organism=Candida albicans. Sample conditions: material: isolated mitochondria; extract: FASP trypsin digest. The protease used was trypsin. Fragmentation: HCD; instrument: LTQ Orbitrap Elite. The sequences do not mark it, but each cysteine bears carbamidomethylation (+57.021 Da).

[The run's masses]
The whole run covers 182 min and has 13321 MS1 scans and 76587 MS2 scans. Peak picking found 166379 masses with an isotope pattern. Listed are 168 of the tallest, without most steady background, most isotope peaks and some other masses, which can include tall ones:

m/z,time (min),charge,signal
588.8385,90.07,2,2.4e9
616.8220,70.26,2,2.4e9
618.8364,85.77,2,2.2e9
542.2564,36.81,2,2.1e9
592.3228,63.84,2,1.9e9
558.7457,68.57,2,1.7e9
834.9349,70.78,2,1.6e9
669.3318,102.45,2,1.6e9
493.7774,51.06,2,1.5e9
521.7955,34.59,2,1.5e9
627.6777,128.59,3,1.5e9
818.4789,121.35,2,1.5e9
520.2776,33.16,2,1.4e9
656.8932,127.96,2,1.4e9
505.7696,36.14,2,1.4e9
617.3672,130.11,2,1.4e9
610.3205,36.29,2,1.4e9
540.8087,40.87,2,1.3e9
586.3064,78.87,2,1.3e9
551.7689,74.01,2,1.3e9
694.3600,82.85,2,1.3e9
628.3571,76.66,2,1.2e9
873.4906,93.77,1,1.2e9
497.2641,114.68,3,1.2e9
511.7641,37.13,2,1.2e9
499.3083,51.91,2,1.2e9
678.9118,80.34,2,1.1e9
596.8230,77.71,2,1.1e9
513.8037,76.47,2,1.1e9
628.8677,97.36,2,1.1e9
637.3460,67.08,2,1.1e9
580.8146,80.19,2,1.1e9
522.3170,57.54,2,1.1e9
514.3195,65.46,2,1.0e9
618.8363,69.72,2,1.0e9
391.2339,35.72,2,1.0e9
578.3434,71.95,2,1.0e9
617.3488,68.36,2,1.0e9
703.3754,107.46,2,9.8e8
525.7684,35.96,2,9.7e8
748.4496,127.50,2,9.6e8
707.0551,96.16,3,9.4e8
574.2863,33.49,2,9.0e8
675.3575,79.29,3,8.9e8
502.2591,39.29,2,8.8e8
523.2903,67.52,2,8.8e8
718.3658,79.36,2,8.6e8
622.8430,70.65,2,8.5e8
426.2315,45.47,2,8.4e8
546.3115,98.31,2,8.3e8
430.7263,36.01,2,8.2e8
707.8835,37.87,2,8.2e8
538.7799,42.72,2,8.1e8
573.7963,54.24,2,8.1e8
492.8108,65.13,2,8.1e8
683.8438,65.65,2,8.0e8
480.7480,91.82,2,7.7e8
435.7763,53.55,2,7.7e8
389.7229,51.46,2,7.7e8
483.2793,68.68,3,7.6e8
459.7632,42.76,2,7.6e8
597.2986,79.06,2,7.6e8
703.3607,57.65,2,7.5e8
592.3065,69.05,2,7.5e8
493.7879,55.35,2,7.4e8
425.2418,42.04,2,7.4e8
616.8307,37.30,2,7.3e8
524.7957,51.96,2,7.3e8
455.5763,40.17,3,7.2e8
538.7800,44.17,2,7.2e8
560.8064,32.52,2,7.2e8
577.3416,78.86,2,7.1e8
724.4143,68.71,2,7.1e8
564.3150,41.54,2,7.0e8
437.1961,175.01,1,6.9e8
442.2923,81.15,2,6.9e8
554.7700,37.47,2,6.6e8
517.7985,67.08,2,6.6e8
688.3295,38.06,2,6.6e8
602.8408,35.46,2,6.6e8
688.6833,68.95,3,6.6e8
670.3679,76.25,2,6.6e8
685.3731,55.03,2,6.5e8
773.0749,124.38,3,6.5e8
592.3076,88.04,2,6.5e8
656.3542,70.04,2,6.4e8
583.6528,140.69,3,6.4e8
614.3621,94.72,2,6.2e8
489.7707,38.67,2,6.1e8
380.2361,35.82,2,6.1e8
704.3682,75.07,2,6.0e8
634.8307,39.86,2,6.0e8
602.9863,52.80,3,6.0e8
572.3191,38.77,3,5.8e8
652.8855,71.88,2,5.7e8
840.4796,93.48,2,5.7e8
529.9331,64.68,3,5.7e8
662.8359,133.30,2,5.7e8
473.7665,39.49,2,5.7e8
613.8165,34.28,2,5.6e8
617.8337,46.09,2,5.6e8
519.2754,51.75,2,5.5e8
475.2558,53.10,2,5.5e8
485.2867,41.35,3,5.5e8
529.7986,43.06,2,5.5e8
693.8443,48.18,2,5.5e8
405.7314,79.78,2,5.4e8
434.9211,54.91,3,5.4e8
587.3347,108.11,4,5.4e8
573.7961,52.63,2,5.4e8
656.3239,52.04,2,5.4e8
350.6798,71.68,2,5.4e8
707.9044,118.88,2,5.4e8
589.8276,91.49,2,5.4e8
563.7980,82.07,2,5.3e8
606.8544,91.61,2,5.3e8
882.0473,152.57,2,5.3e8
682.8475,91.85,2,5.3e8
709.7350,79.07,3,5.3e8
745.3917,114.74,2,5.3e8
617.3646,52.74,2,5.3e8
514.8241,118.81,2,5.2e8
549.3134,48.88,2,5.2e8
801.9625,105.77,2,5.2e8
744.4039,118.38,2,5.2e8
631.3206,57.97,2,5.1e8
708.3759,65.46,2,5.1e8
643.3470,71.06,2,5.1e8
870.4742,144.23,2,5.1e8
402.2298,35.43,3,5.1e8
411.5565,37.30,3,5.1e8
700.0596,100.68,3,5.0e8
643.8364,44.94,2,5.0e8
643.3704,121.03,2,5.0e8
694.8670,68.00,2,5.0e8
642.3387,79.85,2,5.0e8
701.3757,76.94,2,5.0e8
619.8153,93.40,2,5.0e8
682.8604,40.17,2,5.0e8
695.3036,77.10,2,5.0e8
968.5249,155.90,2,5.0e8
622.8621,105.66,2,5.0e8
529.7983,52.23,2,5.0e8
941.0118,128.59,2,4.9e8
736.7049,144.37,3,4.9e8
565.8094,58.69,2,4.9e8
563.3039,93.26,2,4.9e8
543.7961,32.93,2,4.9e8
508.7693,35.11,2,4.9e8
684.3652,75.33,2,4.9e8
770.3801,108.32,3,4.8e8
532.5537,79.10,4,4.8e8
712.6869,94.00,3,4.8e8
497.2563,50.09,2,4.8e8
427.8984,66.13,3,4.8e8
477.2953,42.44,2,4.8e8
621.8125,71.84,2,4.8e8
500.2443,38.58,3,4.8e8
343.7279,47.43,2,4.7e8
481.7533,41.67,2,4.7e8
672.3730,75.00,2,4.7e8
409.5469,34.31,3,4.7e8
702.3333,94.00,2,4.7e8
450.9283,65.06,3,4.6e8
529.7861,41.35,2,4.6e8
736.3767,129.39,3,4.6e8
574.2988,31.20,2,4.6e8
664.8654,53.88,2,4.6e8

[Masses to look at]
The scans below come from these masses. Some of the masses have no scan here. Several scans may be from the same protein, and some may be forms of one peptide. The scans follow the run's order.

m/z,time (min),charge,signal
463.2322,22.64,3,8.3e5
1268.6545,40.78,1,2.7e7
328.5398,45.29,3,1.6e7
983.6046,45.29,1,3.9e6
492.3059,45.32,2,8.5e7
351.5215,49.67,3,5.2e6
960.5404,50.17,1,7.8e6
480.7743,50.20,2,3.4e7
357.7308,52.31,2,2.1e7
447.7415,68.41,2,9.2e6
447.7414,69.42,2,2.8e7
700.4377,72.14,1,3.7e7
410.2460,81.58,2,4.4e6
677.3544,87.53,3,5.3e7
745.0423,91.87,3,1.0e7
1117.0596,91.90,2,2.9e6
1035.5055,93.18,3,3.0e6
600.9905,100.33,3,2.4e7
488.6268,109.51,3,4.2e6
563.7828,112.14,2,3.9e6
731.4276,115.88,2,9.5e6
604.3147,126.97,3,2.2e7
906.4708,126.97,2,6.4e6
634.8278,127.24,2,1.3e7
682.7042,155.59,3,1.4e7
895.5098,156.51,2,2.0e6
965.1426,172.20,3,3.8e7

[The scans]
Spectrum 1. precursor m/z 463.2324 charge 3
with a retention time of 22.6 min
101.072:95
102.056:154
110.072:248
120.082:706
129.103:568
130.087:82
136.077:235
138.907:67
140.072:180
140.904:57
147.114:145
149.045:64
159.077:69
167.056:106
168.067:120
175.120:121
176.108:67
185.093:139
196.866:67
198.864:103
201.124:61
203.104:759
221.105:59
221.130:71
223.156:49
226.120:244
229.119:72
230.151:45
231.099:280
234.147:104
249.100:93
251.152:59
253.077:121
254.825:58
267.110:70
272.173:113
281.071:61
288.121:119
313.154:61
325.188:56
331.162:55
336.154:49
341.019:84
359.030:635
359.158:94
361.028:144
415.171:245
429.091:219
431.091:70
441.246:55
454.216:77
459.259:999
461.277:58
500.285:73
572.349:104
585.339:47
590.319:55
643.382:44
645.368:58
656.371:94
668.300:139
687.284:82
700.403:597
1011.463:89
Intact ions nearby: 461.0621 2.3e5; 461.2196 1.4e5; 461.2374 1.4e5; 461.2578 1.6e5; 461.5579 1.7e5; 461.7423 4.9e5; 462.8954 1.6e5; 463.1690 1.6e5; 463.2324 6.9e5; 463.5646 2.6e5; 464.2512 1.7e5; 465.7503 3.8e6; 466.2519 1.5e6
Peptide candidates: {"FTKEEYEDAKK": "very likely, 90%"}
What each peak is: 102.06 imm. E; 120.08 imm. F; 129.10 y1-H2O; 130.09 y1-NH3; 136.08 imm. Y; 147.11 y1; 221.13 a2; 461.28 y4; 590.32 y5; 1011.46 y8

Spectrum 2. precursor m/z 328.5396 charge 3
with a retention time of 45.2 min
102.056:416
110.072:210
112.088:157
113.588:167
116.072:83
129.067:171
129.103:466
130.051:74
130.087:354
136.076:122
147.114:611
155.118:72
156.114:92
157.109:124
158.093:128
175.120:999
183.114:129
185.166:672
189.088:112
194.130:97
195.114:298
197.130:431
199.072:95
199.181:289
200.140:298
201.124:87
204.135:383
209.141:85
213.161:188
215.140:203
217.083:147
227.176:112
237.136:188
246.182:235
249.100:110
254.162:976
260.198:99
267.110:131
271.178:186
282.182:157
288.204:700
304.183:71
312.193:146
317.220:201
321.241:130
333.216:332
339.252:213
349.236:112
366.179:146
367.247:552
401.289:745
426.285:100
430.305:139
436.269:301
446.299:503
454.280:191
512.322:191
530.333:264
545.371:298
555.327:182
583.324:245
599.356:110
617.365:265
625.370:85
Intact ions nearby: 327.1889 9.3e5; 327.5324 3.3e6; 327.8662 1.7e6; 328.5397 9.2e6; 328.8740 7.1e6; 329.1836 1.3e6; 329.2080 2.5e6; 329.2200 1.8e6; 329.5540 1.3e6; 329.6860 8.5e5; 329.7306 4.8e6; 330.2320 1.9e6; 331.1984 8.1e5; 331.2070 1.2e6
Peptide candidates: {"RPISELIR": "near certain, 99%"}
What each peak is: 102.06 imm. E; 112.09 imm. R-NH3; 157.11 y1-H2O; 158.09 y1-NH3; 175.12 y1; 237.14 b2-NH3; 254.16 b2; 271.18 y2-NH3; 288.20 y2; 339.25 a3; 349.24 b3-H2O; 367.25 b3; 401.29 y3; 426.29 a4; 436.27 b4-H2O; 454.28 b4; 512.32 y4-H2O; 530.33 y4; 555.33 a5; 583.32 b5; 599.36 y5-H2O; 617.37 y5

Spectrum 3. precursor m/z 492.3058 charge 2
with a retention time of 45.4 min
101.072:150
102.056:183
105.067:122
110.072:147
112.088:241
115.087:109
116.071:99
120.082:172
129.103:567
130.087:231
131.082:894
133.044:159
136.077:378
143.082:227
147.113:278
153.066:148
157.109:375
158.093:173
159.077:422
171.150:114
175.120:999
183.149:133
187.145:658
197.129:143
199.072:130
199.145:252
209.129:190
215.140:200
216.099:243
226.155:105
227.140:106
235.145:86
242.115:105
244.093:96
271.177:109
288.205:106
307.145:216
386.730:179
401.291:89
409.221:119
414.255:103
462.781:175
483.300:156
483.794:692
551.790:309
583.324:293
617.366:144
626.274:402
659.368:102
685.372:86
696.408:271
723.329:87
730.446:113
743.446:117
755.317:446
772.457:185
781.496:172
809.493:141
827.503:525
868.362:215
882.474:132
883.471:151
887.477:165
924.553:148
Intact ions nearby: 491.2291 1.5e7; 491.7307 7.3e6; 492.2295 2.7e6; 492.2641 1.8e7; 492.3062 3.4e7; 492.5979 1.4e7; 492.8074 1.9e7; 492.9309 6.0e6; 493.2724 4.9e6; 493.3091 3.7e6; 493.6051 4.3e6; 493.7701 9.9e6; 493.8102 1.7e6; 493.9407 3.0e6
The same neutral mass as scan 2, at another charge and at about the same time. Recurring here: scan 2's b5, y1, y2, y3 and y5.
Peptide candidates: {"RPISELIR": "near certain, 99%"}
What each peak is: 102.06 imm. E; 112.09 imm. R-NH3; 157.11 y1-H2O; 158.09 y1-NH3; 175.12 y1; 271.18 y2-NH3; 288.21 y2; 401.29 y3; 414.26 y7²⁺; 483.30 p-H2O²⁺; 483.79 p-NH3²⁺; 583.32 b5; 617.37 y5; 696.41 b6; 730.45 y6; 781.50 a7; 809.49 b7; 827.50 y7

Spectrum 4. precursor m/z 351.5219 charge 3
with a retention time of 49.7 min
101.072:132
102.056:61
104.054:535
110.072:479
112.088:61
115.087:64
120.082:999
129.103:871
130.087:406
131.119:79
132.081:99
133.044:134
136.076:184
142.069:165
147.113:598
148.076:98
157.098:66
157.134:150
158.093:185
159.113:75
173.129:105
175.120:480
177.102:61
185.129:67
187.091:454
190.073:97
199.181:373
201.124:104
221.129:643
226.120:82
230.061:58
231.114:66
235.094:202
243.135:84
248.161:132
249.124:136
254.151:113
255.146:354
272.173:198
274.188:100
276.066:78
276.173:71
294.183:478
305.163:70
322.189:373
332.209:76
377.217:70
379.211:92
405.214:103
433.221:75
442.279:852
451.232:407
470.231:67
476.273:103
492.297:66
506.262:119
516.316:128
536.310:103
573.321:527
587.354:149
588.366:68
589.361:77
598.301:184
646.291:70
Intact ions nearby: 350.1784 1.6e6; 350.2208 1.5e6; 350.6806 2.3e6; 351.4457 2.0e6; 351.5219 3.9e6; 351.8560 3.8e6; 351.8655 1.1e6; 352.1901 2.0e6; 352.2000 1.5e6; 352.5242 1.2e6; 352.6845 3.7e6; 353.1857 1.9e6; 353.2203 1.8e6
Peptide candidates: {"LCDKLEFK": "near certain, 99%"}
What each peak is: 102.06 imm. E; 120.08 imm. F; 129.10 y1-H2O; 130.09 y1-NH3; 133.04 imm. C(cam); 147.11 y1; 276.17 y2-H2O; 294.18 y2; 405.21 y3-H2O; 470.23 y7²⁺; 536.31 y4

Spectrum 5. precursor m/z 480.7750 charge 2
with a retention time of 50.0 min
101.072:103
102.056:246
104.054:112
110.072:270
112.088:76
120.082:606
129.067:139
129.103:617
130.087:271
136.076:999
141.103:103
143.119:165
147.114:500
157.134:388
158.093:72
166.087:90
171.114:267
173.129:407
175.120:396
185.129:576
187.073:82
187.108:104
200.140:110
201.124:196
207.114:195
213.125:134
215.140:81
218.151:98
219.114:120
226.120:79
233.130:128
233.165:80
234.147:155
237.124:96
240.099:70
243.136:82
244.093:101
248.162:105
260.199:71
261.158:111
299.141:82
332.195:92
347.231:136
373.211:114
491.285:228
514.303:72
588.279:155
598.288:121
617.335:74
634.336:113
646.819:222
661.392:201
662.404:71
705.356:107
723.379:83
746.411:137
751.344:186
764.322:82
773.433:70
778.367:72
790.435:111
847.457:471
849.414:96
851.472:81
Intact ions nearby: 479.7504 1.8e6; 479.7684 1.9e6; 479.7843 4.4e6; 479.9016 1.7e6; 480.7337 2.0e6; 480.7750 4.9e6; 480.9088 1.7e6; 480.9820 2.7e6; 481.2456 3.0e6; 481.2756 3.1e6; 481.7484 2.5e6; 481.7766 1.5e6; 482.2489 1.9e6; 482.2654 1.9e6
Peptide candidates: {"IGEGIGSSLK": "near certain, 99%"}
What each peak is: 102.06 imm. E; 129.10 y1-H2O; 130.09 y1-NH3; 143.12 a2; 147.11 y1; 171.11 b2; 244.09 int GEG; 260.20 y2; 347.23 y3; 491.29 y5; 661.39 y7; 790.44 y8; 847.46 y9

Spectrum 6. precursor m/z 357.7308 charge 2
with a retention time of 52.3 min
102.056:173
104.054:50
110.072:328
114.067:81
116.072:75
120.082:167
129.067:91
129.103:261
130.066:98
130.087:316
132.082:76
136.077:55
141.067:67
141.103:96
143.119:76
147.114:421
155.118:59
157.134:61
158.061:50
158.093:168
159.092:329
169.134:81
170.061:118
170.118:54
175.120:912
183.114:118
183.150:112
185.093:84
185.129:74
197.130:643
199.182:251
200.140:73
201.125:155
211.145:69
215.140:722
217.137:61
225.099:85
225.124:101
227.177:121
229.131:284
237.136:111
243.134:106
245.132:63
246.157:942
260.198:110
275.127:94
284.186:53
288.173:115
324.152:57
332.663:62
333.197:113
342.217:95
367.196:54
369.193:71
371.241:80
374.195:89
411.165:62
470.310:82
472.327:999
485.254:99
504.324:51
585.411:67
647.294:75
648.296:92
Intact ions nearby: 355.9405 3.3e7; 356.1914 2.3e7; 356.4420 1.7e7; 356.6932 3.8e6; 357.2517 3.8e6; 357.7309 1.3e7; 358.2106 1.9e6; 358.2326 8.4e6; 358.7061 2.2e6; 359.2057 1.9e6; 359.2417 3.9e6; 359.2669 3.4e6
Peptide candidates: unidentified

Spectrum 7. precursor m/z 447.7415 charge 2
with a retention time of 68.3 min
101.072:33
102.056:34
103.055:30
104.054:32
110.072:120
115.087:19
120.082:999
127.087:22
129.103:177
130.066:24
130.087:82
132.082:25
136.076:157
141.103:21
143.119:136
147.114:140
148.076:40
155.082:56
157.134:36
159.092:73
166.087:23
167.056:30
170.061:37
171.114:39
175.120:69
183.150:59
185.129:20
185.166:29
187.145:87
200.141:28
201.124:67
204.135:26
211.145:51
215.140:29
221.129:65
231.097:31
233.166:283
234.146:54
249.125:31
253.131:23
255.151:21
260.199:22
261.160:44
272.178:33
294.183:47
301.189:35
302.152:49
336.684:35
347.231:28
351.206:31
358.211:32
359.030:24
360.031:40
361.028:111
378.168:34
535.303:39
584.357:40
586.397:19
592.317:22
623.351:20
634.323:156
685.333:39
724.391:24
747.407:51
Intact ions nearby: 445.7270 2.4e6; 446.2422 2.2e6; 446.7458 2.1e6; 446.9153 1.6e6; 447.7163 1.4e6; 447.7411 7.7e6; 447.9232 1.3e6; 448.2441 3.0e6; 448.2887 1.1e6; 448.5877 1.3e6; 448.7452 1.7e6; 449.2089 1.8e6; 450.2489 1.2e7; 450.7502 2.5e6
Peptide candidates: {"FIEFGPGK": "near certain, 99%"}
What each peak is: 102.06 imm. E; 120.08 imm. F; 127.09 int GP-CO; 129.10 y1-H2O; 130.09 y1-NH3; 147.11 y1; 155.08 int GP; 204.14 y2; 233.17 a2; 261.16 b2; 301.19 y3; 302.15 int FGP; 358.21 y4; 634.32 y6; 747.41 y7

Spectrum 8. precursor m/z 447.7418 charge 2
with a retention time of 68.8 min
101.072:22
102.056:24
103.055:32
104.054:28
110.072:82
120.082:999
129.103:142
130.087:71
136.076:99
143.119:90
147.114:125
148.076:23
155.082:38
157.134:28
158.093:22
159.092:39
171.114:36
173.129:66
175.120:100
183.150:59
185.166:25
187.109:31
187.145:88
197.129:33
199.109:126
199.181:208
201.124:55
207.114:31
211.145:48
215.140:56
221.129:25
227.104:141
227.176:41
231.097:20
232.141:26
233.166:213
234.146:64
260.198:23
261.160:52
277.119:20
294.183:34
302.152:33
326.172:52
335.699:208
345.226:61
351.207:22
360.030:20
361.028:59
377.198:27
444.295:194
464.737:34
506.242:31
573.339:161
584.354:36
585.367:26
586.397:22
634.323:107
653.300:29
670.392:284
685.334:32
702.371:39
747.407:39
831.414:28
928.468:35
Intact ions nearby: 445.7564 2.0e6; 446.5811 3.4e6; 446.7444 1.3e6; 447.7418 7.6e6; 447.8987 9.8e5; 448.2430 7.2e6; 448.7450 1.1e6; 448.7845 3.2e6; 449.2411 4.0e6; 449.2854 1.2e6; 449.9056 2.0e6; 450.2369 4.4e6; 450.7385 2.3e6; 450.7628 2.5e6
The same precursor as scan 7. Shared peaks include scan 7's b2, y1, y6 and y7.
Peptide candidates: {"FIEFGPGK": "toss-up, 60%", "FLGEPGFK": "long shot, 20%"}
What each peak is (first sequence): 102.06 imm. E; 120.08 imm. F; 129.10 y1-H2O; 130.09 y1-NH3; 147.11 y1; 187.11 y2-NH3; 233.17 a2; 261.16 b2; 302.15 int FGP; 634.32 y6; 747.41 y7

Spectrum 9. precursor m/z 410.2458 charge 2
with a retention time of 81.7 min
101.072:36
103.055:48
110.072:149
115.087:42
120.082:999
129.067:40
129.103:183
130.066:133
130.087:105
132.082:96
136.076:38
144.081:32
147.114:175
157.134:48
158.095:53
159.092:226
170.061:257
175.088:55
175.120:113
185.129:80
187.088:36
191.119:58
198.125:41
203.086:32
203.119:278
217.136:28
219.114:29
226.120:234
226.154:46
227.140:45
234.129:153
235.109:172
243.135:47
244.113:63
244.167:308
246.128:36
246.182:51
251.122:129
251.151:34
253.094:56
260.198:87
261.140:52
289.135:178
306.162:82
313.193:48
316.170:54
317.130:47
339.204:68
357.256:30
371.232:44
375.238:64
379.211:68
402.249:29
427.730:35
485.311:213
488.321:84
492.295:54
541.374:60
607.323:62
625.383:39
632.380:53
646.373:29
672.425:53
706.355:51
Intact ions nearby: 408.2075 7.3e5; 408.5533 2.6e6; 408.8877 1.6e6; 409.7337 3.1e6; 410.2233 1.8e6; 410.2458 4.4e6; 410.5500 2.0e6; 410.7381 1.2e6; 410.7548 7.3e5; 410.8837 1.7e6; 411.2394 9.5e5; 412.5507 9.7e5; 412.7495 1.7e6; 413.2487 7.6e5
Peptide candidates: {"FMALLPK": "very likely, 95%"}
What each peak is: 120.08 imm. F; 129.10 y1-H2O; 130.09 y1-NH3; 147.11 y1; 226.15 y2-H2O; 227.14 y2-NH3; 244.17 y2; 251.12 a2; 316.17 int MAL; 357.26 y3; 541.37 y5

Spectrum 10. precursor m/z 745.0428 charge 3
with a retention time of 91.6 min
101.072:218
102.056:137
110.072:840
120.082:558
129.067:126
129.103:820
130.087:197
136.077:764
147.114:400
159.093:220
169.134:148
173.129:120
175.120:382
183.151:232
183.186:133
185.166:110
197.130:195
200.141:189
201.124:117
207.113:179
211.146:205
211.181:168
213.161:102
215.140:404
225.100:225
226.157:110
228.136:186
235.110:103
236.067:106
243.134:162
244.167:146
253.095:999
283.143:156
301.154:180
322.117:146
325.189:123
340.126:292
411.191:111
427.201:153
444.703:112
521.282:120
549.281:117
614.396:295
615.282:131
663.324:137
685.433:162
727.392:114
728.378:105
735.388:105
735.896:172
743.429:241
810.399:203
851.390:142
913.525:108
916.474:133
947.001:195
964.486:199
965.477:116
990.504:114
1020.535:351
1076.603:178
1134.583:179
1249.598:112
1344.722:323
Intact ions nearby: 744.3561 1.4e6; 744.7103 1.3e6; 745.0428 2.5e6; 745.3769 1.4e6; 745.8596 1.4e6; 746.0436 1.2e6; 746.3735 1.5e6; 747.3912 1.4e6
Peptide candidates: {"DHSPISNHPLNPLFCGSLAR selected as M+1": "very likely, 90%"}
What each peak is: 110.07 imm. H; 120.08 imm. F; 175.12 y1; 225.10 a2; 253.10 b2; 322.12 b3-H2O; 325.19 int PLN; 340.13 b3; 444.70 b8²⁺; 549.28 int PISNH; 663.32 y6; 810.40 y7; 947.00 y17²⁺; 990.50 y18²⁺; 1020.54 y9; 1134.58 y10; 1344.72 y12

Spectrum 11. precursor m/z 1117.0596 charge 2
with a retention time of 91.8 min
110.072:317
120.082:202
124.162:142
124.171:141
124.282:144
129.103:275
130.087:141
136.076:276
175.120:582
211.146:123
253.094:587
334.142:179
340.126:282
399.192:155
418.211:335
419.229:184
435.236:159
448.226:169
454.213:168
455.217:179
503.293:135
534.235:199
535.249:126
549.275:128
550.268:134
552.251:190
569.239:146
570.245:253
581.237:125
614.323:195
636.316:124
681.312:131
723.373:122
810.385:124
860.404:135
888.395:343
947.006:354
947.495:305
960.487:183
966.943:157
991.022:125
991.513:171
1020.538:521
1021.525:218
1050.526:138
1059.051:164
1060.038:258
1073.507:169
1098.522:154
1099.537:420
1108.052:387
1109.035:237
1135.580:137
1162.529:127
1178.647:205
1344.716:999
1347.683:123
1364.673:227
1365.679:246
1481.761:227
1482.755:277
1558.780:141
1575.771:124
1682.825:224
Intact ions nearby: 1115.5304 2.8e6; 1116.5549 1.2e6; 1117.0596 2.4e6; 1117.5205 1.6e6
Peptide candidates: {"DHSPISNHPLNPLFCGSLAR selected as M+1": "near certain, 99%"}
What each peak is: 110.07 imm. H; 120.08 imm. F; 175.12 y1; 211.15 int PI; 253.09 b2; 340.13 b3; 435.24 int HSPI; 503.29 y5; 549.28 int PISNH; 550.27 b5; 810.39 y7; 860.40 a8; 888.40 b8; 947.01 y17²⁺; 1020.54 y9; 1050.53 y19-NH3²⁺; 1059.05 y19²⁺; 1098.52 b10; 1108.05 p-NH3²⁺; 1344.72 y12; 1481.76 y13; 1482.76 y13 M+1; 1682.83 y15

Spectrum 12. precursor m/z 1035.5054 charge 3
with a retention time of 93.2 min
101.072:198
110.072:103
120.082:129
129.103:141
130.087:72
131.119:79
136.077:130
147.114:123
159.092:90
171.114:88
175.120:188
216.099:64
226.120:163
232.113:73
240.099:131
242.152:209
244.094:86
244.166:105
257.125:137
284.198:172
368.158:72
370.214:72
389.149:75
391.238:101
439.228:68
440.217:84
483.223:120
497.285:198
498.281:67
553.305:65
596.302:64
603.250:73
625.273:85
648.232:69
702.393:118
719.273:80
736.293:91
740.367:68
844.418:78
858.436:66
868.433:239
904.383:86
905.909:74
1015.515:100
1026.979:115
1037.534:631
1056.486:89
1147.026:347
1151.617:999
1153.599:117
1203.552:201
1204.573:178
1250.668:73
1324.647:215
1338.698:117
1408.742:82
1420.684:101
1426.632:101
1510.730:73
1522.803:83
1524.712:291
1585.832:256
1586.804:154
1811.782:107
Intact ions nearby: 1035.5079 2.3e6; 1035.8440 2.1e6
Peptide candidates: {"IQQQSILPQEQPCCQLHFPEHNFPK selected as M+1": "very likely, 90%"}
What each peak is: 101.07 imm. Q; 110.07 imm. H; 120.08 imm. F; 129.10 y1-H2O; 130.09 y1-NH3; 147.11 y1; 242.15 b2; 244.17 y2; 370.21 b3; 391.24 y3; 483.22 int PQEQ; 625.27 int PEHNF; 868.43 y7; 905.91 y14²⁺; 1015.52 y8; 1147.03 y18²⁺; 1203.55 y19²⁺

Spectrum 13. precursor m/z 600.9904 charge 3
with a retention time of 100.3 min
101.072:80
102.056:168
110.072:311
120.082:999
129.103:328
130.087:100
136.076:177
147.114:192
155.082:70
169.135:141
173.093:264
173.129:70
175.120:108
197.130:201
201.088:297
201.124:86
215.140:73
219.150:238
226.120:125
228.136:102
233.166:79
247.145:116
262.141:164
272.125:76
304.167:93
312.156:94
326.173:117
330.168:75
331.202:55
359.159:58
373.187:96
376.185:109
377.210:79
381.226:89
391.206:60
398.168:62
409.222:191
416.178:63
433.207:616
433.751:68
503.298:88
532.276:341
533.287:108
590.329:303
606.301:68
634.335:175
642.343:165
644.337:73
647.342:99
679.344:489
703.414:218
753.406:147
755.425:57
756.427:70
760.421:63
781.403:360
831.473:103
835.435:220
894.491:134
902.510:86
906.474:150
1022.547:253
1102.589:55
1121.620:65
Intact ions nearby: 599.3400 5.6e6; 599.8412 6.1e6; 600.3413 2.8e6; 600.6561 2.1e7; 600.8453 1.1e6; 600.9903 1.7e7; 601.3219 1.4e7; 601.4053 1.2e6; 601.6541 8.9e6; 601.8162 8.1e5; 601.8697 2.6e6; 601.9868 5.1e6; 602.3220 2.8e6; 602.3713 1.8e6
Peptide candidates: {"LSAHPQFLAGVFVGNDK selected as M+1": "near certain, 99%"}
What each peak is: 101.07 imm. Q; 110.07 imm. H; 120.08 imm. F; 129.10 y1-H2O; 130.09 y1-NH3; 147.11 y1; 173.13 a2; 201.12 b2; 219.15 int VF-CO; 226.12 int PQ; 228.14 int AGV; 247.15 int VF; 262.14 y2; 304.17 int GVF; 359.16 y3-NH3; 373.19 int PQF; 376.19 y3; 381.23 a4; 391.21 b7²⁺; 409.22 b4; 416.18 y4-NH3; 433.21 y4; 532.28 y5; 634.34 b6; 679.34 y6; 753.41 a7; 781.40 b7; 835.44 y8; 894.49 b8; 906.47 y9; 1022.55 b10; 1121.62 b11

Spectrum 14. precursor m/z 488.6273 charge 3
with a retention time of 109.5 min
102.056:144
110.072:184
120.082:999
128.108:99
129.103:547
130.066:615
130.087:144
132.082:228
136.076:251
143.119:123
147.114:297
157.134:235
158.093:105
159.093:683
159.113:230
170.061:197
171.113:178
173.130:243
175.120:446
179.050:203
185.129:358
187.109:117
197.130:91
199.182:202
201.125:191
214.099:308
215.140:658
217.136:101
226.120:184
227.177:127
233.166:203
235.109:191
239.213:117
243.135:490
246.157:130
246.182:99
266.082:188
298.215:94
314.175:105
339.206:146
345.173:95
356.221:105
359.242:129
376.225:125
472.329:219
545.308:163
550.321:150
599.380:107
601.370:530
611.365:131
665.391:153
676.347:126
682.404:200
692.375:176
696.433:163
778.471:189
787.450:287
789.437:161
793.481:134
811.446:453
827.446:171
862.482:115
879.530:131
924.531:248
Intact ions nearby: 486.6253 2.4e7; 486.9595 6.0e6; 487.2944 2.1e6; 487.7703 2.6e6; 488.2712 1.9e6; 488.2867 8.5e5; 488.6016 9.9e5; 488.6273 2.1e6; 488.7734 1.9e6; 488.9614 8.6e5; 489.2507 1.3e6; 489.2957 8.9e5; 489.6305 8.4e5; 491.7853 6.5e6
Peptide candidates: {"IEIALIEASHVLR": "near certain, 99%"}
What each peak is: 102.06 imm. E; 110.07 imm. H; 158.09 y1-NH3; 175.12 y1; 215.14 a2; 243.14 b2; 298.22 int IAL; 314.18 int EIA; 356.22 b3; 611.37 y5; 682.40 y6; 811.45 y7; 924.53 y8
Likely interfering peptide: WWEIIAR (2+), giving 246.16 y2; 359.24 y3; 472.33 y4; 601.37 y5; 787.45 y6

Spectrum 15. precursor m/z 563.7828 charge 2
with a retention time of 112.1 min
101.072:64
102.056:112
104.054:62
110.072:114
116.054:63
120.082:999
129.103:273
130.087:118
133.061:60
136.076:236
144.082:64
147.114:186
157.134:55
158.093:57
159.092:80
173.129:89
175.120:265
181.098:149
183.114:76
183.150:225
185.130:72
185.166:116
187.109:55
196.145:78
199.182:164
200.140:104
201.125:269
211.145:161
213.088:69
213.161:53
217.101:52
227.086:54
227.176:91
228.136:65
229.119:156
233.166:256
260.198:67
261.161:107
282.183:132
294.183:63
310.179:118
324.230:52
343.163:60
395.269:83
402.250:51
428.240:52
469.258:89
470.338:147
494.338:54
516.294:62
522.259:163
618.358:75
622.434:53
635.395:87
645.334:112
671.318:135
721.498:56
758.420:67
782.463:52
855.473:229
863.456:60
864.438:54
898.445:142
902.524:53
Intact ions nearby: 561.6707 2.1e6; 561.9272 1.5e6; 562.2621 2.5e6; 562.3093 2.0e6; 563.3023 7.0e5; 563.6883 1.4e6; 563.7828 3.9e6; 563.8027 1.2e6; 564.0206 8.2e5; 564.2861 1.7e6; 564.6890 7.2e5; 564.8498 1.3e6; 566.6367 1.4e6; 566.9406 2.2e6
Peptide candidates: {"VENLSDFFR": "near certain, 99%"}
What each peak is: 102.06 imm. E; 120.08 imm. F; 158.09 y1-NH3; 175.12 y1; 201.13 a2; 229.12 b2; 343.16 b3; 469.26 y3; 671.32 y5; 898.45 y7
Likely interfering peptide: VKPIAIVLPIENNLR (3+), giving 402.25 y3; 516.29 y4; 622.43 b6; 645.33 y5; 721.50 b7; 758.42 y6; 855.47 y7

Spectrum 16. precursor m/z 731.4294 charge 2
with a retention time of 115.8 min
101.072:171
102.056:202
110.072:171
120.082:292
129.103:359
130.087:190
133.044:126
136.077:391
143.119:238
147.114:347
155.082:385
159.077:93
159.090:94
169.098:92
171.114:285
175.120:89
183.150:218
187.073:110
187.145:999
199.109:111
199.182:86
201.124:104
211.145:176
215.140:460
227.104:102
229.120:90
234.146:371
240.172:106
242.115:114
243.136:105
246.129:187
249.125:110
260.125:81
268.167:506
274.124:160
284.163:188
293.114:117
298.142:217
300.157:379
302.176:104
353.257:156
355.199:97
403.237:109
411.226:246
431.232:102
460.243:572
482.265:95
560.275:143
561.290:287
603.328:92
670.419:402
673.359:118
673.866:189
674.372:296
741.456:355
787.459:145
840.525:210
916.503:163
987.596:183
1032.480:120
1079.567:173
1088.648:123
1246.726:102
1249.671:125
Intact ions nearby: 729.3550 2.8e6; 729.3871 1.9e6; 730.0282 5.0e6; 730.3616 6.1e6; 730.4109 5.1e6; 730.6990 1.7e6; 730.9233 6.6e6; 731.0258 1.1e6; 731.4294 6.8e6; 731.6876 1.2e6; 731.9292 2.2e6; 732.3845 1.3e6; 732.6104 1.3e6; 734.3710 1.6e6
Peptide candidates: {"TLSATFVAPAELIK selected as M+1": "near certain, 99%"}
What each peak is: 102.06 imm. E; 120.08 imm. F; 129.10 y1-H2O; 130.09 y1-NH3; 147.11 y1; 187.15 a2; 215.14 b2; 242.12 int SAT-H2O; 260.13 int SAT; 268.17 int VAP; 284.16 b3-H2O; 298.14 int PAE; 302.18 b3; 355.20 b4-H2O; 411.23 int PAEL; 670.42 y6; 741.46 y7; 840.53 y8; 987.60 y9; 1088.65 y10; 1246.73 y12

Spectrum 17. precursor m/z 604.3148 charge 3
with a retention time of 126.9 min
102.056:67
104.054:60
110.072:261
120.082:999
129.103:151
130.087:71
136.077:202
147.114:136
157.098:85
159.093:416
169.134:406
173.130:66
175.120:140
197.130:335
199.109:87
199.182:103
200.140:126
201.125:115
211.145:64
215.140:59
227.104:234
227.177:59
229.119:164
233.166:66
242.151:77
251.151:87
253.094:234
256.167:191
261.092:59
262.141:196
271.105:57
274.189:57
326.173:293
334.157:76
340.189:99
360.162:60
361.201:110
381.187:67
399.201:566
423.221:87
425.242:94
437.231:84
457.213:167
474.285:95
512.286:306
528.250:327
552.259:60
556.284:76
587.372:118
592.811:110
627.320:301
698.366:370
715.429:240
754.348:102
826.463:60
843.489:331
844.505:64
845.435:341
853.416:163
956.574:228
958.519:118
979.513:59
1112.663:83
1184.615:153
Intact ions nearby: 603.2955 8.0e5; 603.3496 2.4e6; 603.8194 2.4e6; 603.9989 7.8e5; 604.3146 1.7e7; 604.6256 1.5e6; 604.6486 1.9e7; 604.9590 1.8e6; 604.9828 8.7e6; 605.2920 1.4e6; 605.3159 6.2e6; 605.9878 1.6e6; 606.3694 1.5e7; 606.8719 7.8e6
Peptide candidates: {"VPVEMAPELFWIHDK": "near certain, 99%"}
What each peak is: 102.06 imm. E; 104.05 imm. M; 110.07 imm. H; 120.08 imm. F; 129.10 y1-H2O; 130.09 y1-NH3; 147.11 y1; 159.09 imm. W; 169.13 a2; 197.13 b2; 199.11 int PE-CO; 201.13 int VE-CO; 227.10 int PE; 229.12 int VE; 251.15 int IH; 253.09 int HD; 261.09 int EM; 262.14 y2; 326.17 int PVE; 334.16 int FW; 340.19 int PEL; 360.16 int VEM; 381.19 y3-H2O; 399.20 y3; 423.22 y6²⁺; 425.24 b4; 437.23 int WIH; 457.21 int PVEM; 512.29 y4; 528.25 int PVEMA; 552.26 int WIHD; 556.28 b5; 592.81 y9²⁺; 627.32 b6; 698.37 y5; 845.44 y6; 853.42 b8; 958.52 y7; 1184.62 y9

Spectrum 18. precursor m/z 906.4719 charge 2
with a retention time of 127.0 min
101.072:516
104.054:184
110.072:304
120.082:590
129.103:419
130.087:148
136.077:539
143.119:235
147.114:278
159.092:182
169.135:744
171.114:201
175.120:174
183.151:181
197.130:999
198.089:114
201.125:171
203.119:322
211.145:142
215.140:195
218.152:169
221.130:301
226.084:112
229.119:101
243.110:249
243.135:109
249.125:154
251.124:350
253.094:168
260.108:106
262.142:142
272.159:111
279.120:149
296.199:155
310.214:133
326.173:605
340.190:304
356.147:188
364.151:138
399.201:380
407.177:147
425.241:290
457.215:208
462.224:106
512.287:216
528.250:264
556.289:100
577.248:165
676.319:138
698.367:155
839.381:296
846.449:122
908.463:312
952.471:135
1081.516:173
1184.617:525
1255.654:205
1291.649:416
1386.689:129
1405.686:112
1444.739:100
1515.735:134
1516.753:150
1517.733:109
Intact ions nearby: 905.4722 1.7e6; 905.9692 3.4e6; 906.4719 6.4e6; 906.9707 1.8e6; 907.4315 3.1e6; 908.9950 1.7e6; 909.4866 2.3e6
Peptide candidates: {"VPVEMAPELFWIHDK selected as M+1": "near certain, 99%"}
What each peak is: 104.05 imm. M; 110.07 imm. H; 120.08 imm. F; 129.10 y1-H2O; 130.09 y1-NH3; 147.11 y1; 159.09 imm. W; 169.14 a2; 197.13 b2; 262.14 y2; 296.20 b3; 326.17 int PVE; 340.19 int PEL; 399.20 y3; 425.24 b4; 457.22 int PVEM; 512.29 y4; 528.25 int PVEMA; 556.29 b5; 698.37 y5; 1184.62 y9; 1255.65 y10; 1386.69 y11; 1515.74 y12

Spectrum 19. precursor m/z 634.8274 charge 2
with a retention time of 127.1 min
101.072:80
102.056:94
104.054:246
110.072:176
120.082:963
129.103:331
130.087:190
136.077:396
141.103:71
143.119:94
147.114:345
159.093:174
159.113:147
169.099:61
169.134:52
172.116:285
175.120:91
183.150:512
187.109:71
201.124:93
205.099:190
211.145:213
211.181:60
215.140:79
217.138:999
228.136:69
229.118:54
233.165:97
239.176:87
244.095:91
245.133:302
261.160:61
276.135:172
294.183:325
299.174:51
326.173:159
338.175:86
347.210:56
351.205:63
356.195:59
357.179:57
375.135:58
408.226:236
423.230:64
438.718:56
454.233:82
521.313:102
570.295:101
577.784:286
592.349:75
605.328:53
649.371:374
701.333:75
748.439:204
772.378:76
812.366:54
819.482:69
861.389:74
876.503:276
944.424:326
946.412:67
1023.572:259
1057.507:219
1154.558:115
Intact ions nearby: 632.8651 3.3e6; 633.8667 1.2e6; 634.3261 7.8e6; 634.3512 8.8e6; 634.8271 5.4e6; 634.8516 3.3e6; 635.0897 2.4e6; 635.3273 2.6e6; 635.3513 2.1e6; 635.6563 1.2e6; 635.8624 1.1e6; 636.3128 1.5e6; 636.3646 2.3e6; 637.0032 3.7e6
Peptide candidates: {"IPLDQMFEFK selected as M+1": "near certain, 99%"}
What each peak is: 101.07 imm. Q; 102.06 imm. E; 104.05 imm. M; 120.08 imm. F; 129.10 y1-H2O; 130.09 y1-NH3; 147.11 y1; 183.15 a2; 211.15 b2; 294.18 y2; 326.17 int PLD; 357.18 int LDQ; 375.14 int DQM; 423.23 y3; 454.23 int PLDQ; 570.30 y4; 577.78 y9²⁺; 701.33 y5; 812.37 y6-NH3; 944.42 y7; 1057.51 y8; 1154.56 y9

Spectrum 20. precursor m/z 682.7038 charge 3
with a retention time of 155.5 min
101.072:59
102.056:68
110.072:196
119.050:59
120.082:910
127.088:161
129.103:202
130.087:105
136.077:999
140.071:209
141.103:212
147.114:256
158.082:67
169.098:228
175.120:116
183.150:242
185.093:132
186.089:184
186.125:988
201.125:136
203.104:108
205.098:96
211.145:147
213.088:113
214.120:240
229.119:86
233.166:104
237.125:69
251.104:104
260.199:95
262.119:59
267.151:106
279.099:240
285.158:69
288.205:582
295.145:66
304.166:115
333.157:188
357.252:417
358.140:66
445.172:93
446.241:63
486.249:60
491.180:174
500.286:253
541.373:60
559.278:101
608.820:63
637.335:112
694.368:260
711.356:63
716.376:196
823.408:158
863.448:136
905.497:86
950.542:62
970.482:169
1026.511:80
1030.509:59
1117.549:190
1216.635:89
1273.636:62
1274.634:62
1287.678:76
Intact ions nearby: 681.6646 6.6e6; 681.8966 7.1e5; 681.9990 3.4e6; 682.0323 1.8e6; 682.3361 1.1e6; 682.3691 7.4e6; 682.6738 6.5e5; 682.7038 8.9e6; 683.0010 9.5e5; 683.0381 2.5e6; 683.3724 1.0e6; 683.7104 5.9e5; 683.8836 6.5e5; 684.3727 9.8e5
Peptide candidates: {"NVANFIVAHEFFDALPIK selected as M+1": "near certain, 98%"}
What each peak is: 102.06 imm. E; 110.07 imm. H; 120.08 imm. F; 129.10 y1-H2O; 130.09 y1-NH3; 147.11 y1; 186.13 a2; 214.12 b2; 260.20 y2; 267.15 b3-H2O; 285.16 b3; 333.16 int ANF; 357.25 y3; 446.24 int ANFI; 541.37 y5; 608.82 y10²⁺; 950.54 y8; 1216.64 y10; 1287.68 y11

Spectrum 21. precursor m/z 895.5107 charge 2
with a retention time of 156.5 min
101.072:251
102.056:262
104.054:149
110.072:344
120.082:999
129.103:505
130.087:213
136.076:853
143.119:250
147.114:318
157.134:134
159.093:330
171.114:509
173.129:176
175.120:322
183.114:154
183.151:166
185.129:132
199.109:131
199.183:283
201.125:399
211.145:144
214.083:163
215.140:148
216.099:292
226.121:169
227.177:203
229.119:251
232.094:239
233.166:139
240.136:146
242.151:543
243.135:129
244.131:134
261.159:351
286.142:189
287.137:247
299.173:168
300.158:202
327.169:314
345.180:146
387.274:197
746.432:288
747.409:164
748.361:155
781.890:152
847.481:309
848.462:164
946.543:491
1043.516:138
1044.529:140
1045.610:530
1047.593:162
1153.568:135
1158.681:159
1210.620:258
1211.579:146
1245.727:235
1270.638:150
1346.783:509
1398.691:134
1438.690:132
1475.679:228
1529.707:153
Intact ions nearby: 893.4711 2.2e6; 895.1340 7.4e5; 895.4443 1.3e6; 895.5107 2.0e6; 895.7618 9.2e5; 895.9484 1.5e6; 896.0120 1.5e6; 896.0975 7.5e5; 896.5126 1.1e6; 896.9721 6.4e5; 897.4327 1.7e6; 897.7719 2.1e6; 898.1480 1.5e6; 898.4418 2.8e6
Peptide candidates: {"SGSLVTSLVVTPFDVIR": "near certain, 99%"}
What each peak is: 120.08 imm. F; 175.12 y1; 214.08 b3-H2O; 232.09 b3; 327.17 b4-H2O; 345.18 b4; 387.27 y3; 746.43 y6; 847.48 y7; 946.54 y8; 1045.61 y9; 1158.68 y10; 1245.73 y11; 1346.78 y12

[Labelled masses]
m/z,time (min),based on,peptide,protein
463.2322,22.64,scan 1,FTKEEYEDAKK,Protein arginine methyltransferase NDUFAF7 (A0A1D8PTF3)
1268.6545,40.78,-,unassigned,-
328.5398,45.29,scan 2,RPISELIR,MRPL3
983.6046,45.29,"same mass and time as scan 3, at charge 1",RPISELIR,MRPL3
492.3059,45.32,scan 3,RPISELIR,MRPL3
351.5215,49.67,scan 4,LCDKLEFK,MRPL3
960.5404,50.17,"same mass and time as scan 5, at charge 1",IGEGIGSSLK,MRPL3
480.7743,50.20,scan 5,IGEGIGSSLK,MRPL3
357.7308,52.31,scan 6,unassigned,-
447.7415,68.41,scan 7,FIEFGPGK,Protein arginine methyltransferase NDUFAF7 (A0A1D8PTF3)
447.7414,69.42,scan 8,FIEFGPGK (uncertain),"Protein arginine methyltransferase NDUFAF7 (A0A1D8PTF3), if the peptide is right"
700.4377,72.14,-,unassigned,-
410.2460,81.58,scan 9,FMALLPK,Protein arginine methyltransferase NDUFAF7 (A0A1D8PTF3)
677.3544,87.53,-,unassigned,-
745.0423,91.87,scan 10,DHSPISNHPLNPLFCGSLAR selected as M+1,MTM1
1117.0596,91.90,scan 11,DHSPISNHPLNPLFCGSLAR selected as M+1,MTM1
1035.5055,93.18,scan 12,IQQQSILPQEQPCCQLHFPEHNFPK selected as M+1,MTM1
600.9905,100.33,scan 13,LSAHPQFLAGVFVGNDK selected as M+1,MRPL3
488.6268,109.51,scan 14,IEIALIEASHVLR,Protein arginine methyltransferase NDUFAF7 (A0A1D8PTF3)
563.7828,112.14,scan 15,VENLSDFFR,Protein arginine methyltransferase NDUFAF7 (A0A1D8PTF3)
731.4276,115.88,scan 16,TLSATFVAPAELIK selected as M+1,MTM1
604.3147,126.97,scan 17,VPVEMAPELFWIHDK,MTM1
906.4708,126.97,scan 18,VPVEMAPELFWIHDK selected as M+1,MTM1
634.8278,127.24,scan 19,IPLDQMFEFK selected as M+1,MRPL3
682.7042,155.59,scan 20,NVANFIVAHEFFDALPIK selected as M+1,Protein arginine methyltransferase NDUFAF7 (A0A1D8PTF3)
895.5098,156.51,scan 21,SGSLVTSLVVTPFDVIR,MTM1
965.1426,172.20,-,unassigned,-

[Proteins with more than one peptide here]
- Scans 1, 7, 9, 14, 15 and 20: 6 peptides of Protein arginine methyltransferase NDUFAF7 (CAALFM_CR07200WA, A0A1D8PTF3). These scans cover residues 54-64, 106-114, 187-194, 222-234, 281-298 and 513-519 of its 527 residues. Scan 8 may belong here too.
- Scans 2, 3, 4, 5, 13 and 19: 5 peptides of Mitochondrial 54S ribosomal protein YmL3 (MRPL3, Q5A798). These scans cover residues 290-315 and 329-355 of its 404 residues.
- Scans 10, 11, 12, 16, 17, 18 and 21: 5 peptides of Mitochondrial thiamine pyrophosphate carrier 1 (MTM1, A0A1D8PDJ9). These scans cover residues 17-33, 36-60, 63-77 and 134-167 of its 349 residues.